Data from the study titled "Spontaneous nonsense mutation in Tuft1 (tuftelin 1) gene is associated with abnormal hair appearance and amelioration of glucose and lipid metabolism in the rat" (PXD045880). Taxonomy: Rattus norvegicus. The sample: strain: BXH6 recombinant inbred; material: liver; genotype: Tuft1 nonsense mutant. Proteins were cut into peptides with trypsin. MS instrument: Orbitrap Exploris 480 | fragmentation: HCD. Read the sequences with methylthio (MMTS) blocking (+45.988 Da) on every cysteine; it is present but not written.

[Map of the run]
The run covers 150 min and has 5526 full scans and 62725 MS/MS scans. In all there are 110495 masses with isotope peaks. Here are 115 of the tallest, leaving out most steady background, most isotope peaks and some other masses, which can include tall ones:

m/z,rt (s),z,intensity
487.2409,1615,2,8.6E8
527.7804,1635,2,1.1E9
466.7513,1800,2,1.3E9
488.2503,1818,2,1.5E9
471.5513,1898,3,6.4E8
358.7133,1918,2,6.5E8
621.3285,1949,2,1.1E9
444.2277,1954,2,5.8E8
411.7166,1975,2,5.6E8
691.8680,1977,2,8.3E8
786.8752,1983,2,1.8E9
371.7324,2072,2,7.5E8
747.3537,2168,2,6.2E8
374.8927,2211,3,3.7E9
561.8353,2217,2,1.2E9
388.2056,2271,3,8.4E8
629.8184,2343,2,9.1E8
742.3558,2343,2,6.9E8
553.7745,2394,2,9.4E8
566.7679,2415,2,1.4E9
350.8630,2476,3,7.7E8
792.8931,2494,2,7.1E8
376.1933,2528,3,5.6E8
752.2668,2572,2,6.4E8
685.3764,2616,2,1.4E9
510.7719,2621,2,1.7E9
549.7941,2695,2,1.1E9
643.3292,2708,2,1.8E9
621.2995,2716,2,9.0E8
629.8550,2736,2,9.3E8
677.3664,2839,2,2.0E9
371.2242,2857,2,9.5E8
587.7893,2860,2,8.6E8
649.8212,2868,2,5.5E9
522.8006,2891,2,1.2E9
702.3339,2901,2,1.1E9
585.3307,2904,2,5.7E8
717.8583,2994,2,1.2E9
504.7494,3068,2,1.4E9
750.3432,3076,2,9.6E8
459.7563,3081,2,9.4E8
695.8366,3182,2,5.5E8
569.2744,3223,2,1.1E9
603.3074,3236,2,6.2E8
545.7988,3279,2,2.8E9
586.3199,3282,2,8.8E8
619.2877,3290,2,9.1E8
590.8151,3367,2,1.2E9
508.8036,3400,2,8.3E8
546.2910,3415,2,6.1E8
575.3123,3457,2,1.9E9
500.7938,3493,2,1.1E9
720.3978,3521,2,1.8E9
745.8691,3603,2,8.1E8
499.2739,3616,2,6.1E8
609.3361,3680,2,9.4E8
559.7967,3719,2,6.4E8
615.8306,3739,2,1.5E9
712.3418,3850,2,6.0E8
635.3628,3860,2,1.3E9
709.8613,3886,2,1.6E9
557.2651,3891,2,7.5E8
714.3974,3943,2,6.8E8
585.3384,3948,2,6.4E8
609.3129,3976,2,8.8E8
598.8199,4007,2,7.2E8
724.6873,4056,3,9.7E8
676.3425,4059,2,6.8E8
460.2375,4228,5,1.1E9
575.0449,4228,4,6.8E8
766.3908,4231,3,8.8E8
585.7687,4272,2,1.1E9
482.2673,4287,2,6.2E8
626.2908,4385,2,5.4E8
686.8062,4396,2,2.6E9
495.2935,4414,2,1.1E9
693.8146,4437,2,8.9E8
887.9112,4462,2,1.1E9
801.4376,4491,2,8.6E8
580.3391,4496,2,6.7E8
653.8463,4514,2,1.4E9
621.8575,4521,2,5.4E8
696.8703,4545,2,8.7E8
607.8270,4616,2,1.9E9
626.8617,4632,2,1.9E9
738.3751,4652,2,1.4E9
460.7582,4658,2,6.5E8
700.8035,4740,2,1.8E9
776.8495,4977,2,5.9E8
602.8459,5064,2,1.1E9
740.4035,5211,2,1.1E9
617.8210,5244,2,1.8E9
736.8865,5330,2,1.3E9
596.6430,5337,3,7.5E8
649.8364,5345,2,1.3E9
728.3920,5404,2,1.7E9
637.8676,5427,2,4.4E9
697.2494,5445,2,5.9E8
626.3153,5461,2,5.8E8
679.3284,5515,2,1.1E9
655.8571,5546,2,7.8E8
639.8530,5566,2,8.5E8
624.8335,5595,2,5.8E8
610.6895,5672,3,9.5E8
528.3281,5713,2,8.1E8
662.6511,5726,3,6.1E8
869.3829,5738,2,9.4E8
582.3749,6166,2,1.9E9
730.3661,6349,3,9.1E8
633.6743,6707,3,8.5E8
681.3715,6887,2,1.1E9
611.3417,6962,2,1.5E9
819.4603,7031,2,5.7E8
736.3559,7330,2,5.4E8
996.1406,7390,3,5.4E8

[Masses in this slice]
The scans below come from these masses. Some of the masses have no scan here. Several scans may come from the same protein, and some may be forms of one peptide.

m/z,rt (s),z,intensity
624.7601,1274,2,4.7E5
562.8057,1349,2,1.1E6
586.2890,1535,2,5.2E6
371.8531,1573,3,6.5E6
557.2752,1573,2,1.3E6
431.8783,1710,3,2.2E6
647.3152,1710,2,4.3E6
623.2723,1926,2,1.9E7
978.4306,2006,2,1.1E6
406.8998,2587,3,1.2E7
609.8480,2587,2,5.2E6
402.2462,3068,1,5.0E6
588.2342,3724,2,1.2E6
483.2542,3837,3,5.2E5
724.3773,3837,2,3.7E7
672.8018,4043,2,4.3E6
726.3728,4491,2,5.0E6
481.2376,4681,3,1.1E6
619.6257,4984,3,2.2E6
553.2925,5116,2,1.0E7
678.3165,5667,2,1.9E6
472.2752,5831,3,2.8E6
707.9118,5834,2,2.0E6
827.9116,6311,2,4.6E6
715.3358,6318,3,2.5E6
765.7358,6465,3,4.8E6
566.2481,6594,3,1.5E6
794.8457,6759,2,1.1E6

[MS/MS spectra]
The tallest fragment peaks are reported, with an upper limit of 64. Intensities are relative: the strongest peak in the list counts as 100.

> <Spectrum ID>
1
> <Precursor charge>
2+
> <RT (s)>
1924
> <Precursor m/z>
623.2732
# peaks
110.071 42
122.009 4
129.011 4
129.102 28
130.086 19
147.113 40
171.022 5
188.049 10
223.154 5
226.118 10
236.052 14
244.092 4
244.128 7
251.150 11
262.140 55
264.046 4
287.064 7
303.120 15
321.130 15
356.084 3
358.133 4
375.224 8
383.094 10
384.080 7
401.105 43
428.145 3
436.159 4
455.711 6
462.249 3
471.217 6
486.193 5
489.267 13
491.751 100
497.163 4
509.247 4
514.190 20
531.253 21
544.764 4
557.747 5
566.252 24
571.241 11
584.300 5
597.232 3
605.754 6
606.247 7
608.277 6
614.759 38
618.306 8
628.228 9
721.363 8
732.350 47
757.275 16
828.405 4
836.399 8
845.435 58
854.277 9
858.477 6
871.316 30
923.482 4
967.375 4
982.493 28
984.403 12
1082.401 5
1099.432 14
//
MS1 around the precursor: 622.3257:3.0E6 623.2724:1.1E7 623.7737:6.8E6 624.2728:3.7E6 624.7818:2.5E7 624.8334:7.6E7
Proposed peptide: NCHLNENIDK (firm)
From: Isopentenyl-diphosphate Delta-isomerase 1 (Idi1, O35760)
Peak assignments: 110.071 is H immonium; 129.102 is y1-H2O; 130.086 is y1-NH3; 147.113 is y1; 223.154 is int(HL-CO); 236.052 is a2; 244.092 is int(NE); 244.128 is y2-H2O; 251.150 is int(HL); 262.140 is y2; 264.046 is b2; 287.064 is int(CH); 358.133 is int(NEN); 375.224 is y3; 383.094 is b3-H2O; 384.080 is b3-NH3; 401.105 is b3; 436.159 is b7^2; 471.217 is int(LNEN); 486.193 is a4; 489.267 is y4; 491.751 is y8^2; 497.163 is b4-NH3; 514.190 is b4; 566.252 is y9^2; 614.759 is parent-NH3^2; 618.306 is y5; 628.228 is b5; 732.350 is y6; 757.275 is b6; 828.405 is y7-NH3; 845.435 is y7; 871.316 is b7; 967.375 is b8-NH3; 982.493 is y8; 984.403 is b8; 1082.401 is b9-NH3; 1099.432 is b9

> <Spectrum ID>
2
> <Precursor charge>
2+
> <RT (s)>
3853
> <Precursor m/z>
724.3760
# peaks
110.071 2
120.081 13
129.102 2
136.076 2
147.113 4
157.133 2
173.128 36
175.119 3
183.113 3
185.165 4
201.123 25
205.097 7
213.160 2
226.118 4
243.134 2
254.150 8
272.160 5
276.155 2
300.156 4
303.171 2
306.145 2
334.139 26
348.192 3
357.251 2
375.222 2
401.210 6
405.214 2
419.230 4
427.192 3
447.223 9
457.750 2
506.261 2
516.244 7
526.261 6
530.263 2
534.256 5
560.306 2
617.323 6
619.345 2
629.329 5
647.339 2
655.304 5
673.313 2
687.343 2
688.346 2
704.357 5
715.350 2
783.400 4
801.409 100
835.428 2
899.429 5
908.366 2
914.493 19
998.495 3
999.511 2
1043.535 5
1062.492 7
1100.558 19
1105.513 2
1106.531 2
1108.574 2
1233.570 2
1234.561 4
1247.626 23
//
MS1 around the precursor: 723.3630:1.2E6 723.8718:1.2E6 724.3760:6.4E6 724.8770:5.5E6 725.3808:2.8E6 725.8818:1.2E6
Proposed peptide: TVFGELPSGGGAVEK (firm)
From: Galactose mutarotase (Galm, Q66HG4)
Peak assignments: 120.081 is F immonium; 129.102 is y1-H2O; 147.113 is y1; 173.128 is a2; 183.113 is b2-H2O; 201.123 is b2; 205.097 is int(FG); 243.134 is int(EL); 276.155 is y2; 300.156 is int(GEL); 334.139 is int(FGE); 348.192 is b3; 375.222 is y3; 401.210 is y9^2; 405.214 is b4; 427.192 is int(PSGGGA); 447.223 is int(FGEL); 457.750 is y10^2; 506.261 is a5; 516.244 is b5-H2O; 534.256 is b5; 560.306 is y6; 617.323 is y7; 619.345 is a6; 629.329 is b6-H2O; 647.339 is b6; 704.357 is y8; 783.400 is y9-H2O; 801.409 is y9; 914.493 is y10; 1043.535 is y11; 1100.558 is y12; 1247.626 is y13

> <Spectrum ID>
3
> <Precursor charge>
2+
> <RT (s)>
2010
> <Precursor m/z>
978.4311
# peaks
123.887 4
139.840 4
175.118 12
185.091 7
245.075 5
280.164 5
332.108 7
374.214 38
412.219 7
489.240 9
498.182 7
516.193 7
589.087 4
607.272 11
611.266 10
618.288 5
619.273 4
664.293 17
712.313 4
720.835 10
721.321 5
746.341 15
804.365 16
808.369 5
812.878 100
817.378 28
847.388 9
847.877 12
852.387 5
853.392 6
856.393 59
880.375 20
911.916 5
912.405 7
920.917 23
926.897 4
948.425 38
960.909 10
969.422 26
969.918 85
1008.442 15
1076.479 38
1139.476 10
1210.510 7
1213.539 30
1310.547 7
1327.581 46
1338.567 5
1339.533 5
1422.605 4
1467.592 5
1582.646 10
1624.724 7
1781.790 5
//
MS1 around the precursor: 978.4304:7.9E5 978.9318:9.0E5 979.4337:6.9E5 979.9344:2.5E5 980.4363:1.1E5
Proposed peptide: DESPSINHQMAQEDAQR (firm)
From: Annexin (Anxa7, F7F6D1)
Peak assignments: 175.118 is y1; 185.091 is int(SP); 245.075 is b2; 332.108 is b3; 374.214 is y3; 412.219 is int(PSIN); 489.240 is y4; 498.182 is b5-H2O; 516.193 is b5; 607.272 is y10^2; 611.266 is b6-H2O; 618.288 is y5; 664.293 is y11^2; 712.313 is y12-NH3^2; 720.835 is y12^2; 746.341 is y6; 804.365 is y14-NH3^2; 812.878 is y14^2; 817.378 is y7; 847.388 is y15-H2O^2; 847.877 is y15-NH3^2; 852.387 is a8; 856.393 is y15^2; 880.375 is b8; 911.916 is y16-H2O^2; 912.405 is y16-NH3^2; 920.917 is y16^2; 948.425 is y8; 969.422 is parent-H2O^2; 969.918 is parent-NH3^2; 1008.442 is b9; 1076.479 is y9; 1139.476 is b10; 1210.510 is b11; 1213.539 is y10; 1310.547 is y11-NH3; 1327.581 is y11; 1338.567 is b12; 1582.646 is b14; 1624.724 is y14

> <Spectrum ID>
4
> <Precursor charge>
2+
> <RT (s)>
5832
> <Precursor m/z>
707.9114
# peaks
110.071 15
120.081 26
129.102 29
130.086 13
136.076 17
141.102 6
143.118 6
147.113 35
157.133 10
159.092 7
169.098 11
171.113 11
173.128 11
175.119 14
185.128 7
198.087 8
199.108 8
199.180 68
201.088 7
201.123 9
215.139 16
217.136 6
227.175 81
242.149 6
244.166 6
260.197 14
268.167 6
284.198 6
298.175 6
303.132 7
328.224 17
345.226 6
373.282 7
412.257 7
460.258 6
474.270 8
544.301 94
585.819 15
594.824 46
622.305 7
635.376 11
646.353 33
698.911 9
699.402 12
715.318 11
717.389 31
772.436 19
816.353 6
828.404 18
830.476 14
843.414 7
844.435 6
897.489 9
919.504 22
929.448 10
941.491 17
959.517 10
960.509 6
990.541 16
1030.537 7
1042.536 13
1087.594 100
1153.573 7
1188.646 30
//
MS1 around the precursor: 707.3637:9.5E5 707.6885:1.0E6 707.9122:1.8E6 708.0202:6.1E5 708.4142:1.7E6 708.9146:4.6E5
Proposed peptide: LLTPAFHFDILK (firm)
From: Cytochrome P450 4F6 (Cyp4f6, P51871) (or a close relative)
Peak assignments: 110.071 is H immonium; 120.081 is F immonium; 129.102 is y1-H2O; 130.086 is y1-NH3; 141.102 is int(PA-CO); 147.113 is y1; 169.098 is int(PA); 171.113 is int(TP-CO); 199.108 is int(TP); 199.180 is a2; 215.139 is int(LT); 227.175 is b2; 260.197 is y2; 328.224 is b3; 373.282 is y3; 460.258 is y7^2; 544.301 is y9^2; 585.819 is y10-H2O^2; 594.824 is y10^2; 635.376 is y5; 699.402 is parent-NH3^2; 715.318 is int(PAFHFD); 772.436 is y6; 919.504 is y7; 990.541 is y8; 1042.536 is b9; 1087.594 is y9; 1188.646 is y10
Likely also present: GSASSDLELTEAELATAEAVR, charge 3, m/z 707.35; its peaks: 175.119 is y1; 303.132 is b4; 345.226 is y3; 474.270 is y4; 646.353 is y6; 717.389 is y7; 830.476 is y8; 959.517 is y9

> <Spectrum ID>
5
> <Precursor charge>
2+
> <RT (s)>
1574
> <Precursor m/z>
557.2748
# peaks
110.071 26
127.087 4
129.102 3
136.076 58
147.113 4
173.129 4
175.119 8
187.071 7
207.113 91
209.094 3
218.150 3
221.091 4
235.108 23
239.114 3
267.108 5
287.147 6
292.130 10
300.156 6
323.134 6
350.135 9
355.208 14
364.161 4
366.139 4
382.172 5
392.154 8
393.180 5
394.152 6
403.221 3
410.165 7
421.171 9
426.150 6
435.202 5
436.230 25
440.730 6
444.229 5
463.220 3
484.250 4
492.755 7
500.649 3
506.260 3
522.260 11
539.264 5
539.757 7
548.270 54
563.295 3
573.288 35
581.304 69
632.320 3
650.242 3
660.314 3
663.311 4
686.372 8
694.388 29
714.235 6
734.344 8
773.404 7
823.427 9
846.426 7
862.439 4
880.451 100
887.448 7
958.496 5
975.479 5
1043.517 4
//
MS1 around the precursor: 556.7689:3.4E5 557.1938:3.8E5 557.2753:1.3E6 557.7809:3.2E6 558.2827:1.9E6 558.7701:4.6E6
Proposed peptide: EPNSLHGGFR (firm)
From: Galactose mutarotase (Galm, Q66HG4)
Peak assignments: 110.071 is H immonium; 175.119 is y1; 209.094 is b2-H2O; 287.147 is y5^2; 323.134 is b3-H2O; 410.165 is b4-H2O; 436.230 is y4; 444.229 is y8^2; 492.755 is y9^2; 548.270 is parent-H2O^2; 573.288 is y5; 660.314 is b6-H2O; 686.372 is y6; 773.404 is y7; 887.448 is y8

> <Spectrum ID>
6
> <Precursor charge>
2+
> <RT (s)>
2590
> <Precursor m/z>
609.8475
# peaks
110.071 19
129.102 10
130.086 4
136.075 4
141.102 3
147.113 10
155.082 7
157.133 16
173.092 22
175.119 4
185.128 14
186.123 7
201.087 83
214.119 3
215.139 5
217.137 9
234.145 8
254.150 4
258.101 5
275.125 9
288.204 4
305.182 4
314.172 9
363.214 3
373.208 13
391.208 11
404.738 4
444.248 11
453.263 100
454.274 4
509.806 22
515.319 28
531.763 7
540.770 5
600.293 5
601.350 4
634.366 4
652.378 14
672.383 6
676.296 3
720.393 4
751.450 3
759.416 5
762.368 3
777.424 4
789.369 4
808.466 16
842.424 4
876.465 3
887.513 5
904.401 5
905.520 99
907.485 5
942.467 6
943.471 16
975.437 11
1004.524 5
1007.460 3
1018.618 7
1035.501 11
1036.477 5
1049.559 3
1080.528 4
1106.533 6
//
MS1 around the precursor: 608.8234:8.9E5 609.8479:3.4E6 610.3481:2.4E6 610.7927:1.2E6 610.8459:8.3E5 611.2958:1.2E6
Proposed peptide: AELPGVHPLASK (firm)
From: Uridine 5'-monophosphate synthase (Umps, A6IRJ8)
Peak assignments: 110.071 is H immonium; 129.102 is y1-H2O; 130.086 is y1-NH3; 147.113 is y1; 155.082 is int(PG); 157.133 is int(LA-CO); 173.092 is a2; 185.128 is int(LA); 201.087 is b2; 234.145 is y2; 254.150 is int(PGV); 305.182 is y3; 314.172 is b3; 391.208 is int(PGVH); 404.738 is y8^2; 453.263 is y9^2; 509.806 is y10^2; 515.319 is y5; 601.350 is int(PGVHPL); 634.366 is y6-H2O; 652.378 is y6; 751.450 is y7; 808.466 is y8; 887.513 is y9-H2O; 905.520 is y9

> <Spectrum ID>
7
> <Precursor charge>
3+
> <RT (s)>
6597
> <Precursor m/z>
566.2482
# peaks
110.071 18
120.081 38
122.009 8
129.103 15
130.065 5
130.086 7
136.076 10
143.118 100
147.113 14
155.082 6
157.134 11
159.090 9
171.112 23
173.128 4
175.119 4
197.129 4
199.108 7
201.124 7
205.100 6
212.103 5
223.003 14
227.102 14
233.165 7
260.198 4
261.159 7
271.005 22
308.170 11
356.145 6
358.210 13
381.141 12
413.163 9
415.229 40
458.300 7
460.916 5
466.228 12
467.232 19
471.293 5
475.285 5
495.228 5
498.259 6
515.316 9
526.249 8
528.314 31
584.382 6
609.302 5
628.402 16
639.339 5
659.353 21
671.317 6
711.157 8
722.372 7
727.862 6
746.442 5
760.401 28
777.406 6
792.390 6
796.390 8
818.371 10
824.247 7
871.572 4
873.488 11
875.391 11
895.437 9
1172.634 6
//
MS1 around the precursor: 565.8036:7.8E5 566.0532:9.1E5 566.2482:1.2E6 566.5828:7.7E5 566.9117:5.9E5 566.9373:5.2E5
Proposed peptide: CCPEEGILTMLGPNK (firm)
From: Kynurenine 3-monooxygenase (Kmo, O88867)
Peak assignments: 122.009 is a1; 129.103 is y1-H2O; 130.086 is y1-NH3; 147.113 is y1; 261.159 is y2; 271.005 is a2; 356.145 is int(PEE); 358.210 is y3; 415.229 is y4; 526.249 is int(PEEGI); 528.314 is y5; 639.339 is int(PEEGIL); 659.353 is y6; 711.157 is b6; 760.401 is y7; 824.247 is b7; 873.488 is y8; 1172.634 is y11

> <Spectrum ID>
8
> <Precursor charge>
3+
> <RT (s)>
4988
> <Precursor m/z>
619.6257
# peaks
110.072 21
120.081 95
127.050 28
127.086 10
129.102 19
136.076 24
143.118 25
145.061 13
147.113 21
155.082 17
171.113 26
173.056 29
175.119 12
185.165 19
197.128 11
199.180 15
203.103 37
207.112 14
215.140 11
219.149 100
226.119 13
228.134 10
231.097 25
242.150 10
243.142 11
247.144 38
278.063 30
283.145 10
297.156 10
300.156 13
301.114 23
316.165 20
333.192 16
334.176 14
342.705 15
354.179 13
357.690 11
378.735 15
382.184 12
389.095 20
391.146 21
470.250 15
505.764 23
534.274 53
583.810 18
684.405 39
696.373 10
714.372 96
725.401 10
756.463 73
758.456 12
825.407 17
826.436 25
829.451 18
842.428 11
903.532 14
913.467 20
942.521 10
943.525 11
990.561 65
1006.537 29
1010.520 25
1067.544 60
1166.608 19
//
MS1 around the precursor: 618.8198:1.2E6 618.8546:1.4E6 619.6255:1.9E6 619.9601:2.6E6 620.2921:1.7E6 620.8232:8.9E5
Proposed peptide: GDQCQLVGPAQPFHWK (firm)
From: Plectin (Plec, P30427)
Peak assignments: 110.072 is H immonium; 120.081 is F immonium; 129.102 is y1-H2O; 145.061 is a2; 147.113 is y1; 173.056 is b2; 226.119 is int(GPA); 297.156 is int(PAQ); 301.114 is b3; 316.165 is y2-NH3; 333.192 is y2; 354.179 is int(GPAQ); 357.690 is y5^2; 391.146 is int(CQL); 470.250 is y3; 505.764 is y8^2; 534.274 is y9^2; 583.810 is y10^2; 714.372 is y5; 825.407 is y6-NH3; 842.428 is y6; 913.467 is y7; 1010.520 is y8; 1067.544 is y9; 1166.608 is y10

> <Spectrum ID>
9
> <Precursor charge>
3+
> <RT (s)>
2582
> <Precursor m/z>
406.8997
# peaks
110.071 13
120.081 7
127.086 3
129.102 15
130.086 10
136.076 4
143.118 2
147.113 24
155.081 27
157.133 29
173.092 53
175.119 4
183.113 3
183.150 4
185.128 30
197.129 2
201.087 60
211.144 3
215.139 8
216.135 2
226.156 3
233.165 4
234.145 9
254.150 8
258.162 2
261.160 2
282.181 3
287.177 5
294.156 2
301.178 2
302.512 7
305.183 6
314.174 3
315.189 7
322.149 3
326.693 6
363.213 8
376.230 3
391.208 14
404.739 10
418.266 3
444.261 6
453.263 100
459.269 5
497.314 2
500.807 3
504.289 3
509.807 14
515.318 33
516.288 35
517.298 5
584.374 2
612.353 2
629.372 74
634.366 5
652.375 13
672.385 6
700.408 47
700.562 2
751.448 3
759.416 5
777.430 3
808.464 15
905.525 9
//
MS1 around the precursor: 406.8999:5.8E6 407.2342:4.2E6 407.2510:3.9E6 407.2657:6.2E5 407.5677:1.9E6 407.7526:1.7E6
The same neutral mass as scan 6, at another charge and at about the same time. The peaks in common include scan 6's y5, y6, y7, y8, y8^2, y9, y9^2 and y10^2.
Proposed peptide: AELPGVHPLASK (firm)
From: Uridine 5'-monophosphate synthase (Umps, A6IRJ8)
Peak assignments: 110.071 is H immonium; 127.086 is int(PG-CO); 129.102 is y1-H2O; 130.086 is y1-NH3; 147.113 is y1; 155.081 is int(PG); 157.133 is int(LA-CO); 173.092 is a2; 183.150 is int(LP-CO); 185.128 is int(LA); 201.087 is b2; 211.144 is int(LP); 216.135 is y2-H2O; 234.145 is y2; 254.150 is int(PGV); 258.162 is y5^2; 282.181 is int(PLA); 294.156 is int(GVH); 302.512 is y9^3; 305.183 is y3; 314.174 is b3; 326.693 is y6^2; 376.230 is y7^2; 391.208 is int(PGVH); 404.739 is y8^2; 418.266 is y4; 444.261 is y9-H2O^2; 453.263 is y9^2; 497.314 is y5-H2O; 500.807 is y10-H2O^2; 509.807 is y10^2; 515.318 is y5; 634.366 is y6-H2O; 652.375 is y6; 751.448 is y7; 808.464 is y8; 905.525 is y9

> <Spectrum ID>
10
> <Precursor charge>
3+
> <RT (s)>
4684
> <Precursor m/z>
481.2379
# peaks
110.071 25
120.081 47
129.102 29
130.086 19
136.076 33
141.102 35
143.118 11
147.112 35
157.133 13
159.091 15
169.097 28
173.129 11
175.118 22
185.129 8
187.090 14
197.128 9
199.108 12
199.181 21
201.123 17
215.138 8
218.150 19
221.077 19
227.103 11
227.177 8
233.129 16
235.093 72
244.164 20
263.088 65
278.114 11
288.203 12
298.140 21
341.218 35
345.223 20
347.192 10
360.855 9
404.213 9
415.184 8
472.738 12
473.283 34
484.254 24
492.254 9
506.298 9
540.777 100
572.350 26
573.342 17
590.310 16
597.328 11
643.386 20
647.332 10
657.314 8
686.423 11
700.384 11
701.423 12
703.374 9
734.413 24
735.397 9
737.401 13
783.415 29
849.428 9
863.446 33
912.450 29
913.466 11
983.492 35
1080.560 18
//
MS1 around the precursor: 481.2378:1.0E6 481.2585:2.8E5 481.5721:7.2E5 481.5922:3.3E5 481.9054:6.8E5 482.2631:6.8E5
Proposed peptide: LCVPAEWIHEAK (firm)
From: Nuclear pore complex protein Nup98-Nup96 (Nup98, P49793)
Peak assignments: 110.071 is H immonium; 129.102 is y1-H2O; 130.086 is y1-NH3; 141.102 is int(PA-CO); 147.112 is y1; 159.091 is W immonium; 169.097 is int(PA); 197.128 is int(VP); 201.123 is y2-NH3; 218.150 is y2; 235.093 is a2; 263.088 is b2; 298.140 is int(PAE); 347.192 is y3; 360.855 is y9^3; 484.254 is y4; 492.254 is y8^2; 540.777 is y9^2; 590.310 is y10^2; 597.328 is y5; 783.415 is y6; 912.450 is y7; 983.492 is y8; 1080.560 is y9

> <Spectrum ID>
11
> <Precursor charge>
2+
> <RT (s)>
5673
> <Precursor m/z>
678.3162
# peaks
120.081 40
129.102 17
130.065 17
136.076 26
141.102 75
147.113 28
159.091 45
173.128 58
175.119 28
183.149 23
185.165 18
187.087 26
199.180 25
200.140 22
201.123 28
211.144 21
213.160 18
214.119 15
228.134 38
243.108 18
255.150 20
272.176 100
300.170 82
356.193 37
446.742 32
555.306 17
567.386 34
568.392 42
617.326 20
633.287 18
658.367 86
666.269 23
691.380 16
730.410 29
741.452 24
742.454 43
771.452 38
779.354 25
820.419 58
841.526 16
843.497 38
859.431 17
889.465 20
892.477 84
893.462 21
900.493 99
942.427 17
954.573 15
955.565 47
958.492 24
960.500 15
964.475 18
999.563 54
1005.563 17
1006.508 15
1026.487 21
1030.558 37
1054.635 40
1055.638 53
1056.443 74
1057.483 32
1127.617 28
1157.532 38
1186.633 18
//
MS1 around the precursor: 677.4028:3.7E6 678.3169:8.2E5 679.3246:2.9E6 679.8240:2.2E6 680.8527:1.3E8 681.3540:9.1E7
Proposed peptide: WINYLEVNCR (firm)
From: Long-chain-fatty-acid--CoA ligase 4 (Acsl4, O35547)
Peak assignments: 136.076 is Y immonium; 159.091 is W immonium; 175.119 is y1; 272.176 is a2; 300.170 is b2; 666.269 is y5; 779.354 is y6

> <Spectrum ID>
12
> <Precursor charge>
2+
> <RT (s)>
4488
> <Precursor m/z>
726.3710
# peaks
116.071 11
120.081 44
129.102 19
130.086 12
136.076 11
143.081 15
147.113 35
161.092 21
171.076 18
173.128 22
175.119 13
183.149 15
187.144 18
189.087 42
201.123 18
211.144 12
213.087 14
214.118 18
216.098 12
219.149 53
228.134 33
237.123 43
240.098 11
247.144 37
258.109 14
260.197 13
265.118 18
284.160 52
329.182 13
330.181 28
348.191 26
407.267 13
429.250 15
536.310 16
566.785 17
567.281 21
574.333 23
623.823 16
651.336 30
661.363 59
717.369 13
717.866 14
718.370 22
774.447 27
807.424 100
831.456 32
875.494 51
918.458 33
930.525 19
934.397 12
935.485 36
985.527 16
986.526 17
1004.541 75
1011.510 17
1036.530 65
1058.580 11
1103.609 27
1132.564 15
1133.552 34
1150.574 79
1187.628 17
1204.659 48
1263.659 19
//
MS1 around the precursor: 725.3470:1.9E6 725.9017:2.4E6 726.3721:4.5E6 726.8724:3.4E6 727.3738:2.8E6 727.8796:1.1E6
Proposed peptide: STLNTQGVDEFLK (firm)
From: Cytochrome P450 4F6 (Cyp4f6, P51871)
Peak assignments: 120.081 is F immonium; 129.102 is y1-H2O; 130.086 is y1-NH3; 147.113 is y1; 161.092 is a2; 171.076 is b2-H2O; 189.087 is b2; 216.098 is int(NT); 228.134 is int(LN); 260.197 is y2; 284.160 is b3-H2O; 329.182 is int(TLN); 407.267 is y3; 536.310 is y4; 566.785 is y10-H2O^2; 567.281 is y10-NH3^2; 623.823 is y11-NH3^2; 651.336 is y5; 717.369 is parent-H2O^2; 717.866 is parent-NH3^2; 718.370 is parent-NH3^2+i; 807.424 is y7; 918.458 is y8-NH3; 935.485 is y8; 1036.530 is y9; 1132.564 is y10-H2O; 1133.552 is y10-NH3; 1150.574 is y10; 1263.659 is y11

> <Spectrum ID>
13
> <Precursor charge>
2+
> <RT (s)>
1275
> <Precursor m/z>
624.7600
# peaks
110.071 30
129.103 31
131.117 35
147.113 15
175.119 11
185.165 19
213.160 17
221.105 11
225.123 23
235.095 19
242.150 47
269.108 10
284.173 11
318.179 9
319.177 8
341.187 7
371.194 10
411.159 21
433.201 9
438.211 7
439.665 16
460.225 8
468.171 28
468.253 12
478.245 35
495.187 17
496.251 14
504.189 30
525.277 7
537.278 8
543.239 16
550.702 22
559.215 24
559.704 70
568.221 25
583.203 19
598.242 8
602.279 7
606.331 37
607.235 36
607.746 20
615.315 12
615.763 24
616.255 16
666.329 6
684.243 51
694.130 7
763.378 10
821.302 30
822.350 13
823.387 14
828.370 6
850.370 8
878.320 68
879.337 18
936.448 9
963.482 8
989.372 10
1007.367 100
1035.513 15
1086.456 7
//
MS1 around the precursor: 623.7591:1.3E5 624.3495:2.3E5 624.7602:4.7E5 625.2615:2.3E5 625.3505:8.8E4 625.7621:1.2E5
Proposed peptide: LQEGHTDCSGR (firm)
From: Scavenger receptor cysteine-rich type 1 protein M130 (Cd163, A0A0G2JVY2)
Peak assignments: 110.071 is H immonium; 175.119 is y1; 225.123 is b2-NH3; 242.150 is b2; 319.177 is y3; 371.194 is b3; 411.159 is y7^2; 439.665 is y8^2; 468.171 is y4; 495.187 is y9-H2O^2; 504.189 is y9^2; 559.215 is y10-H2O^2; 559.704 is y10-NH3^2; 568.221 is y10^2; 583.203 is y5; 615.763 is parent-H2O^2; 616.255 is parent-NH3^2; 666.329 is b6; 684.243 is y6; 821.302 is y7; 878.320 is y8; 989.372 is y9-H2O; 1007.367 is y9

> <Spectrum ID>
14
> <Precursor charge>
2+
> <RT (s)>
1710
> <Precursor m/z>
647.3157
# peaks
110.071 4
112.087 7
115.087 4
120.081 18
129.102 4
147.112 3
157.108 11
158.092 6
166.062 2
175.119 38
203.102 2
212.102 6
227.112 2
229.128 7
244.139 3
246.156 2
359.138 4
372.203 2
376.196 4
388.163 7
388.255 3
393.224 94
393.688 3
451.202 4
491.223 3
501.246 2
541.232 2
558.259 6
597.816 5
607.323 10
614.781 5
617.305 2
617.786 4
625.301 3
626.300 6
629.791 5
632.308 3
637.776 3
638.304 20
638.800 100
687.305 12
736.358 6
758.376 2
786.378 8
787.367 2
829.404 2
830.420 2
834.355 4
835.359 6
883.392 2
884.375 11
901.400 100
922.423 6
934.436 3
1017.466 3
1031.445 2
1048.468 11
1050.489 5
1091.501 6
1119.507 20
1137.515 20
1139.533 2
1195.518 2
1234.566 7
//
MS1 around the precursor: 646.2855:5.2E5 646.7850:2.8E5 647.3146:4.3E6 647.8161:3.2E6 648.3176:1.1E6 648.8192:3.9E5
Proposed peptide: RSQGEEVDFAR (firm)
From: N(G),N(G)-dimethylarginine dimethylaminohydrolase 1 (Ddah1, O08557)
Peak assignments: 112.087 is R-NH3 immonium; 120.081 is F immonium; 157.108 is y1-H2O; 158.092 is y1-NH3; 175.119 is y1; 227.112 is b2-NH3; 229.128 is y2-NH3; 244.139 is b2; 246.156 is y2; 372.203 is b3; 376.196 is y3-NH3; 393.224 is y3; 393.688 is b7^2; 451.202 is b8^2; 491.223 is y4-NH3; 541.232 is b5-NH3; 558.259 is b5; 607.323 is y5; 638.304 is parent-H2O^2; 638.800 is parent-NH3^2; 687.305 is b6; 736.358 is y6; 758.376 is a7; 786.378 is b7; 883.392 is b8-H2O; 884.375 is b8-NH3; 901.400 is b8; 922.423 is y8; 1031.445 is b9-NH3; 1048.468 is b9; 1050.489 is y9; 1119.507 is b10; 1137.515 is y10

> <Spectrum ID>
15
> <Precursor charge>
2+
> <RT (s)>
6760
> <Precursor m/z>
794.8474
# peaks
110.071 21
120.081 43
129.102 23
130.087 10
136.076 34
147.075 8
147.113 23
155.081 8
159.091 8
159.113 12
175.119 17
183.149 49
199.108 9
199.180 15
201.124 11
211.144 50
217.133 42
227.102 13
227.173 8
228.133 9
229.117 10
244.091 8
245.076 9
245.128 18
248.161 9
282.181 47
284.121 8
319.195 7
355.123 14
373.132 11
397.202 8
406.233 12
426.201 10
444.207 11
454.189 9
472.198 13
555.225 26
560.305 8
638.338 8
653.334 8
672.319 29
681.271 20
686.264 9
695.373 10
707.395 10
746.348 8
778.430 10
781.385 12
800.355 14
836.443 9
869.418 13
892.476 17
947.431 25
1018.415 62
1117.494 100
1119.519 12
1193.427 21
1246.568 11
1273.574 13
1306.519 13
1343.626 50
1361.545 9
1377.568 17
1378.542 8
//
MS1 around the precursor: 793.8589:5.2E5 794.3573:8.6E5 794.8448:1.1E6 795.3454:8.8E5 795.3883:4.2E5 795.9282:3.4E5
Proposed peptide: EDAGVVCSEFMSLR (firm)
From: Scavenger receptor cysteine-rich type 1 protein M130 (Cd163, A0A0G2JVY2)
Peak assignments: 120.081 is F immonium; 175.119 is y1; 228.133 is int(AGV); 244.091 is int(DAG); 245.076 is b2; 355.123 is b4-H2O; 373.132 is b4; 426.201 is y7-H2O^2; 444.207 is a5; 454.189 is b5-H2O; 472.198 is b5; 653.334 is y5; 869.418 is y7; 1018.415 is y8; 1117.494 is y9; 1273.574 is y11

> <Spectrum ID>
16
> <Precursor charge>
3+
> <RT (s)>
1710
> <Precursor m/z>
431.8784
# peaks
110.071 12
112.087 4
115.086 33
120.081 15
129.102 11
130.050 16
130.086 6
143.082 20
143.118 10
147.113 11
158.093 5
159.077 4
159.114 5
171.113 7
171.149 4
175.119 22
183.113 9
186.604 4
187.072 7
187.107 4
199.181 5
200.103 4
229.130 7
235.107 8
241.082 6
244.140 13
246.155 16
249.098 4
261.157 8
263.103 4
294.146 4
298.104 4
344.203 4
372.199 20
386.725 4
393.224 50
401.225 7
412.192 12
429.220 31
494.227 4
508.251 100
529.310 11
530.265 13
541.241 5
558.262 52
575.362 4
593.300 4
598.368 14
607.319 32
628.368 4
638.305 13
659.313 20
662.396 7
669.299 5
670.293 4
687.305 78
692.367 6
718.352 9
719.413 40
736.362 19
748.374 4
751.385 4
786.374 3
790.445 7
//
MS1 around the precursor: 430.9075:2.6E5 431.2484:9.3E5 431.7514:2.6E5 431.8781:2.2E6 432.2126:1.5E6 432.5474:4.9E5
Same neutral mass as scan 14, at another charge and at about the same time. The peaks in common include scan 14's b5, b6, b7, y1, y2, y3, y5 and y6.
Proposed peptide: RSQGEEVDFAR (firm)
From: N(G),N(G)-dimethylarginine dimethylaminohydrolase 1 (Ddah1, O08557)
Peak assignments: 112.087 is R-NH3 immonium; 120.081 is F immonium; 158.093 is y1-NH3; 159.077 is int(GE-CO); 175.119 is y1; 186.604 is b3^2; 187.072 is int(GE); 229.130 is y2-NH3; 235.107 is int(DF-CO); 244.140 is b2; 246.155 is y2; 263.103 is int(DF); 344.203 is a3; 372.199 is b3; 393.224 is y3; 401.225 is a4; 412.192 is b4-NH3; 429.220 is b4; 508.251 is y4; 530.265 is a5; 541.241 is b5-NH3; 558.262 is b5; 607.319 is y5; 659.313 is a6; 669.299 is b6-H2O; 687.305 is b6; 718.352 is y6-H2O; 736.362 is y6; 786.374 is b7

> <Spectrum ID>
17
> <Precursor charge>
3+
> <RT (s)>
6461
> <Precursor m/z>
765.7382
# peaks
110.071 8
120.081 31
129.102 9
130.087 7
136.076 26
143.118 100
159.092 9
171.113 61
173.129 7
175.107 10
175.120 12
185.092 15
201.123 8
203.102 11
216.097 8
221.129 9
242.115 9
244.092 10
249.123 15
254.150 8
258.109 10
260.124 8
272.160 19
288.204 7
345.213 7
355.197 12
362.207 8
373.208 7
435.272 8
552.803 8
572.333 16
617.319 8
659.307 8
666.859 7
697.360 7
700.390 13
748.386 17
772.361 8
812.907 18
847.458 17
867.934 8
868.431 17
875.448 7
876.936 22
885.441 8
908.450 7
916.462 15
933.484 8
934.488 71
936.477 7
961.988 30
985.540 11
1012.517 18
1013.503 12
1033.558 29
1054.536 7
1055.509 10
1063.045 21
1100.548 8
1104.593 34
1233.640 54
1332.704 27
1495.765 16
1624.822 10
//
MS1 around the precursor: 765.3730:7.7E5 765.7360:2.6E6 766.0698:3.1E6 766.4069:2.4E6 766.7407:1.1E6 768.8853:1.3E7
Proposed peptide: AVTTGLQEYVEAVSFQHFIR (good)
From: Translin-associated protein X (Tsnax, Q9JHB5)
Peak assignments: 110.071 is H immonium; 120.081 is F immonium; 136.076 is Y immonium; 143.118 is a2; 171.113 is b2; 173.129 is int(VT-CO); 175.107 is int(TT-CO); 175.120 is y1; 185.092 is int(TT-H2O); 201.123 is int(VT); 203.102 is int(TT); 242.115 is int(TTG-H2O); 254.150 is b3-H2O; 258.109 is int(QE); 260.124 is int(TTG); 272.160 is b3; 288.204 is y2; 345.213 is a4; 355.197 is b4-H2O; 373.208 is b4; 435.272 is y3; 552.803 is y9^2; 572.333 is y4; 617.319 is y10^2; 666.859 is y11^2; 700.390 is y5; 748.386 is y12^2; 812.907 is y13^2; 847.458 is y6; 867.934 is y14-H2O^2; 868.431 is y14-NH3^2; 876.936 is y14^2; 933.484 is y15^2; 934.488 is y7; 961.988 is y16^2; 1012.517 is y17^2; 1033.558 is y8; 1054.536 is y18-NH3^2; 1063.045 is y18^2; 1104.593 is y9; 1233.640 is y10; 1332.704 is y11; 1495.765 is y12; 1624.822 is y13

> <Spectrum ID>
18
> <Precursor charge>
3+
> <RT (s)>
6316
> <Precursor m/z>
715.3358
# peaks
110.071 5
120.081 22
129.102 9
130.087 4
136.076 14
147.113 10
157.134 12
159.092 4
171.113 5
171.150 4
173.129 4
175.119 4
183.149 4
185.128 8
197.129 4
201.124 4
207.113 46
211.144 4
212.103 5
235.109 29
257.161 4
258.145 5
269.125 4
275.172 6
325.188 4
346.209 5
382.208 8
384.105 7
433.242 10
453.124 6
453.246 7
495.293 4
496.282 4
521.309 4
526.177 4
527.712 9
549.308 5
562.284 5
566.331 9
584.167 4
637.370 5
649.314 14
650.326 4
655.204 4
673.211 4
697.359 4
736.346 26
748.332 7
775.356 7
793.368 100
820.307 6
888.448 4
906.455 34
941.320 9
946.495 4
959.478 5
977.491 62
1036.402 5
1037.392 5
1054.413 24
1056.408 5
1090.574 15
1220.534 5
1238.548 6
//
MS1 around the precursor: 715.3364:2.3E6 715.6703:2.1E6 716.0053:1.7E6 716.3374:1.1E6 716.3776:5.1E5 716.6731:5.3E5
Proposed peptide: SFCSMAGPNLIAIGSSESAQK (firm)
From: N(G),N(G)-dimethylarginine dimethylaminohydrolase 1 (Ddah1, O08557)
Peak assignments: 120.081 is F immonium; 129.102 is y1-H2O; 130.087 is y1-NH3; 147.113 is y1; 157.134 is int(IA-CO); 171.113 is int(IG); 185.128 is int(IA); 207.113 is a2; 212.103 is int(PN); 235.109 is b2; 257.161 is y2-H2O; 258.145 is y2-NH3; 269.125 is int(GPN); 275.172 is y2; 325.188 is int(PNL); 346.209 is y3; 382.208 is int(GPNL); 384.105 is b3; 433.242 is y4; 453.124 is b4-H2O; 562.284 is y5; 584.167 is b5-H2O; 649.314 is y6; 655.204 is b6-H2O; 673.211 is b6; 736.346 is y7; 775.356 is y8-H2O; 793.368 is y8; 888.448 is y9-H2O; 906.455 is y9; 959.478 is y10-H2O; 977.491 is y10; 1036.402 is b10-H2O; 1037.392 is b10-NH3; 1054.413 is b10; 1090.574 is y11; 1220.534 is b12-H2O; 1238.548 is b12

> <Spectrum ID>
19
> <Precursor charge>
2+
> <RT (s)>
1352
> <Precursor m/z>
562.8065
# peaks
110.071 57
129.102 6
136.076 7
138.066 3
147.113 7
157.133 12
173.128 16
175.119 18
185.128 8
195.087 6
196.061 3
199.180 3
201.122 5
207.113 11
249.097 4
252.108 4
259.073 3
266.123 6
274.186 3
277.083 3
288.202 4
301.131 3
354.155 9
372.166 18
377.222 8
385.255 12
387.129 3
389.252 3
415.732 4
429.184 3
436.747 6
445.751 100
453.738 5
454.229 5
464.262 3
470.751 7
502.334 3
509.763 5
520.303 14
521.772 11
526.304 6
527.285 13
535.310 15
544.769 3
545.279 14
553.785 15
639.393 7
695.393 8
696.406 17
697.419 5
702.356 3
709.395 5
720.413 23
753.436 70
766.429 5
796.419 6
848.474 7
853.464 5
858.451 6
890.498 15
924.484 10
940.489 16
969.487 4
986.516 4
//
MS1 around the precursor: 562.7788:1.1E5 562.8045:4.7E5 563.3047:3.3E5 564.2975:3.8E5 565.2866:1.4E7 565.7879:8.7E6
Proposed peptide: AYHGGHLTIR (firm)
From: Small ribosomal subunit protein bS16m (Mrps16, D4A7X1)
Peak assignments: 110.071 is H immonium; 136.076 is Y immonium; 175.119 is y1; 195.087 is int(HG); 207.113 is a2; 252.108 is int(HGG); 288.202 is y2; 301.131 is int(YH); 354.155 is b3-H2O; 372.166 is b3; 377.222 is y7^2; 389.252 is y3; 429.184 is b4; 436.747 is y8-H2O^2; 445.751 is y8^2; 502.334 is y4; 527.285 is y9^2; 639.393 is y5; 753.436 is y7; 890.498 is y8
Likely also present: ALSSAGQHVVR, charge 2, m/z 562.81; its peaks: 185.128 is b2; 274.186 is y2; 695.393 is y6; 766.429 is y7; 853.464 is y8; 940.489 is y9

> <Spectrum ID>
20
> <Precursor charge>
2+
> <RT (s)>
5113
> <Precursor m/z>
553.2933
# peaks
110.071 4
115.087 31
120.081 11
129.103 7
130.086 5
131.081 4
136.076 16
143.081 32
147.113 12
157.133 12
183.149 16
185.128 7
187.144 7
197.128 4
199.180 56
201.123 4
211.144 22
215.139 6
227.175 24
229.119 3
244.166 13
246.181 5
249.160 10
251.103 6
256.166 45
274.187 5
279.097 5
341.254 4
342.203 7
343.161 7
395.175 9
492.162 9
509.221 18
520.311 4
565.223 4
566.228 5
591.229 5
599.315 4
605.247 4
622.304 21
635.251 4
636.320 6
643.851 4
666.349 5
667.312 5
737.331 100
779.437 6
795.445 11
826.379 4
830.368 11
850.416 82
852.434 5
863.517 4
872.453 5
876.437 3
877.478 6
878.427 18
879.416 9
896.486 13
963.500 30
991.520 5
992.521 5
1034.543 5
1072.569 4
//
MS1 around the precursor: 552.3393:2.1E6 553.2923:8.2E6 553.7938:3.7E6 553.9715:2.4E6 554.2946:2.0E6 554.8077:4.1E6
Proposed peptide: AALLDINCVK (firm)
From: Long-chain-fatty-acid--CoA ligase 4 (Acsl4, O35547)
Peak assignments: 115.087 is a2; 129.103 is y1-H2O; 130.086 is y1-NH3; 143.081 is b2; 147.113 is y1; 157.133 is int(AL-CO); 185.128 is int(AL); 199.180 is int(LL-CO); 201.123 is int(LD-CO); 227.175 is int(LL); 229.119 is int(LD); 246.181 is y2; 256.166 is b3; 342.203 is int(LLD); 343.161 is int(DIN); 395.175 is y3; 509.221 is y4; 622.304 is y5; 737.331 is y6; 850.416 is y7; 963.500 is y8; 1034.543 is y9

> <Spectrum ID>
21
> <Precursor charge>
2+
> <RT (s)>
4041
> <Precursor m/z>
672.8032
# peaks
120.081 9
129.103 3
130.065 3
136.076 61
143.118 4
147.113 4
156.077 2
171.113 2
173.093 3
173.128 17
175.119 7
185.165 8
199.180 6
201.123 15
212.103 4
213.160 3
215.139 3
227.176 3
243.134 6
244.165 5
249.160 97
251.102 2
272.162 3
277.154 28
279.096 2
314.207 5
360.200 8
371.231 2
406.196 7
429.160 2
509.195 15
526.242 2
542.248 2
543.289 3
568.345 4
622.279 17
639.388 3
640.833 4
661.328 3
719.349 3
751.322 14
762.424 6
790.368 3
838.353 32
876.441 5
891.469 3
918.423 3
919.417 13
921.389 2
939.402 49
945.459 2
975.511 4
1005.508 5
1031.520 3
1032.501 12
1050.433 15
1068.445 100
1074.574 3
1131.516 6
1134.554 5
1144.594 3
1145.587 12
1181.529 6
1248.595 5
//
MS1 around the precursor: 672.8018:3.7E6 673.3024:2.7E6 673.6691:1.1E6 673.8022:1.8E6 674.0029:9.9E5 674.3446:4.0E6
Proposed peptide: YIETSELCGGAR (firm)
From: Dynamin-1-like protein (Dnm1l, O35303)
Peak assignments: 136.076 is Y immonium; 175.119 is y1; 215.139 is int(IE-CO); 243.134 is int(IE); 249.160 is a2; 277.154 is b2; 360.200 is y4; 406.196 is b3; 509.195 is y5; 622.279 is y6; 751.322 is y7; 838.353 is y8; 921.389 is y9-H2O; 939.402 is y9; 1050.433 is y10-H2O; 1068.445 is y10; 1181.529 is y11

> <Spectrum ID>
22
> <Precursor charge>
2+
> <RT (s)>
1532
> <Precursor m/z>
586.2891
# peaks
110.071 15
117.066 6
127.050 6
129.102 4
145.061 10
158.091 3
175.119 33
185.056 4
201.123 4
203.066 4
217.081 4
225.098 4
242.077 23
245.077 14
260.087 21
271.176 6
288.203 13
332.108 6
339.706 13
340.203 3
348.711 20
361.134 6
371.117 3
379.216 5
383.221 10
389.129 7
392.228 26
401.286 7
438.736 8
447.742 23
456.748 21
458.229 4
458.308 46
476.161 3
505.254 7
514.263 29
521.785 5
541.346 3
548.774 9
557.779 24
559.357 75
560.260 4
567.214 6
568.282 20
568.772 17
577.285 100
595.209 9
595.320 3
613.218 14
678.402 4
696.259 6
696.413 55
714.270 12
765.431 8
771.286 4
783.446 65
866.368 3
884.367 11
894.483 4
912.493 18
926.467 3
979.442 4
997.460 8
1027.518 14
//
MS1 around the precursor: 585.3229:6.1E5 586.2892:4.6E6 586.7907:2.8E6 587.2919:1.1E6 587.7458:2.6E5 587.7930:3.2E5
Proposed peptide: GSDESHTGILR (firm)
From: Methionine-R-sulfoxide reductase B2, mitochondrial (Msrb2, Q4FZX5)
Peak assignments: 110.071 is H immonium; 117.066 is a2; 127.050 is b2-H2O; 145.061 is b2; 158.091 is y1-NH3; 175.119 is y1; 185.056 is int(SD-H2O); 203.066 is int(SD); 217.081 is int(ES); 225.098 is int(SH); 242.077 is b3-H2O; 245.077 is int(DE); 260.087 is b3; 271.176 is y2-NH3; 288.203 is y2; 332.108 is int(SDE); 339.706 is y6-H2O^2; 348.711 is y6^2; 361.134 is a4; 371.117 is b4-H2O; 383.221 is y7-H2O^2; 389.129 is b4; 392.228 is y7^2; 401.286 is y3; 447.742 is y8-H2O^2; 456.748 is y8^2; 458.308 is y4; 476.161 is b5; 505.254 is y9-H2O^2; 514.263 is y9^2; 541.346 is y5-H2O; 548.774 is y10-H2O^2; 557.779 is y10^2; 559.357 is y5; 577.285 is parent-H2O^2; 595.209 is b6-H2O; 613.218 is b6; 678.402 is y6-H2O; 696.259 is b7-H2O; 696.413 is y6; 714.270 is b7; 765.431 is y7-H2O; 771.286 is b8; 783.446 is y7; 866.368 is b9-H2O; 884.367 is b9; 894.483 is y8-H2O; 912.493 is y8; 979.442 is b10-H2O; 997.460 is b10; 1027.518 is y9

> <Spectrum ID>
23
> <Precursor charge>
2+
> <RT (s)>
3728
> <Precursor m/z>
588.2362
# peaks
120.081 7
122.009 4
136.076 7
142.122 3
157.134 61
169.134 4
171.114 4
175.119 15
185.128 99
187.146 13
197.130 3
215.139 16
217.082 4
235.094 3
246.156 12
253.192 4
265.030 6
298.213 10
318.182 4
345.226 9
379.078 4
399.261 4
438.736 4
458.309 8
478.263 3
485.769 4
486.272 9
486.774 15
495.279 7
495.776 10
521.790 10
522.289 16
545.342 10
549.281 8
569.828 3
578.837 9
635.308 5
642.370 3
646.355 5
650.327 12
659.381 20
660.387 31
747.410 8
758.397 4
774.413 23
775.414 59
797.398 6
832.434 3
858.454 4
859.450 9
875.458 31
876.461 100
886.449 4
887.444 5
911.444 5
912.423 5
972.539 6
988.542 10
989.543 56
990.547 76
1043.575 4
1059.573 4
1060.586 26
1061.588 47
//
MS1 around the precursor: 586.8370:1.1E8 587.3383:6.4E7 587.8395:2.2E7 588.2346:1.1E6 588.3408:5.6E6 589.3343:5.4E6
Proposed peptide: CDNFTTSWR (good)
From: Plectin (Plec, P30427)
Peak assignments: 120.081 is F immonium; 122.009 is a1; 175.119 is y1; 265.030 is b2; 379.078 is b3; 549.281 is y4; 650.327 is y5; 797.398 is y6; 911.444 is y7
Likely also present: IALTDNSLVAR, charge 2, m/z 586.84; its peaks: 185.128 is b2; 246.156 is y2; 298.213 is b3; 345.226 is y3; 399.261 is b4; 458.309 is y4; 545.342 is y5; 774.413 is y7; 875.458 is y8; 988.542 is y9

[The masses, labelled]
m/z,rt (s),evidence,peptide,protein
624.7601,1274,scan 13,LQEGHTDCSGR,Cd163
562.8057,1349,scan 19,AYHGGHLTIR,Mrps16
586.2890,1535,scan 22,GSDESHTGILR,Msrb2
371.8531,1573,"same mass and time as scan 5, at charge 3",EPNSLHGGFR,Galm
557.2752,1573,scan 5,EPNSLHGGFR,Galm
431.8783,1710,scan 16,RSQGEEVDFAR,Ddah1
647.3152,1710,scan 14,RSQGEEVDFAR,Ddah1
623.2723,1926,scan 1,NCHLNENIDK,Idi1
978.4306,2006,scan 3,DESPSINHQMAQEDAQR,Anxa7
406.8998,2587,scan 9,AELPGVHPLASK,Umps
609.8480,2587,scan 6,AELPGVHPLASK,Umps
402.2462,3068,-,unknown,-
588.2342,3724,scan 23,CDNFTTSWR,Plec
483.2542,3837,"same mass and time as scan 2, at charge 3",TVFGELPSGGGAVEK,Galm
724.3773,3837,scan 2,TVFGELPSGGGAVEK,Galm
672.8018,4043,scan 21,YIETSELCGGAR,Dnm1l
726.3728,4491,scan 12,STLNTQGVDEFLK,Cyp4f6
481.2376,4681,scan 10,LCVPAEWIHEAK,Nup98
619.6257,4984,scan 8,GDQCQLVGPAQPFHWK,Plec
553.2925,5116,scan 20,AALLDINCVK,Acsl4
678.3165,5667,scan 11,WINYLEVNCR,Acsl4
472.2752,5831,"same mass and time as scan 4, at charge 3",LLTPAFHFDILK,Cyp4f6 (or a close relative)
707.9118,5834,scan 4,LLTPAFHFDILK,Cyp4f6 (or a close relative)
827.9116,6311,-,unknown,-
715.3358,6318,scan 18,SFCSMAGPNLIAIGSSESAQK,Ddah1
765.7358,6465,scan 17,AVTTGLQEYVEAVSFQHFIR,Tsnax
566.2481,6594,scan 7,CCPEEGILTMLGPNK,Kmo
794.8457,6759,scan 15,EDAGVVCSEFMSLR,Cd163

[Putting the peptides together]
- Scans 2 and 5: 2 peptides of Galactose mutarotase (Galm, Q66HG4). These scans cover residues 7-21 and 102-111 of its 342 residues.
- Scans 4 and 12: 2 peptides of Cytochrome P450 4F6 (Cyp4f6, P51871). These scans cover residues 150-161 and 276-288 of its 537 residues. 1 of the peptides could also come from a close relative.
- Scans 8 and 23: 2 peptides of Plectin (Plec, P30427). These scans cover residues 323-331 and 965-980 of its 4687 residues.
- Scans 11 and 20: 2 peptides of Long-chain-fatty-acid--CoA ligase 4 (Acsl4, O35547). These scans cover residues 125-134 and 214-223 of its 711 residues.
- Scans 13 and 15: 2 peptides of Scavenger receptor cysteine-rich type 1 protein M130 (Cd163, A0A0G2JVY2). These scans cover residues 814-827 and 933-943 of its 1151 residues.
- Scans 14, 16 and 18: 2 peptides of N(G),N(G)-dimethylarginine dimethylaminohydrolase 1 (Ddah1, O08557). These scans cover residues 32-42 and 176-196 of its 285 residues.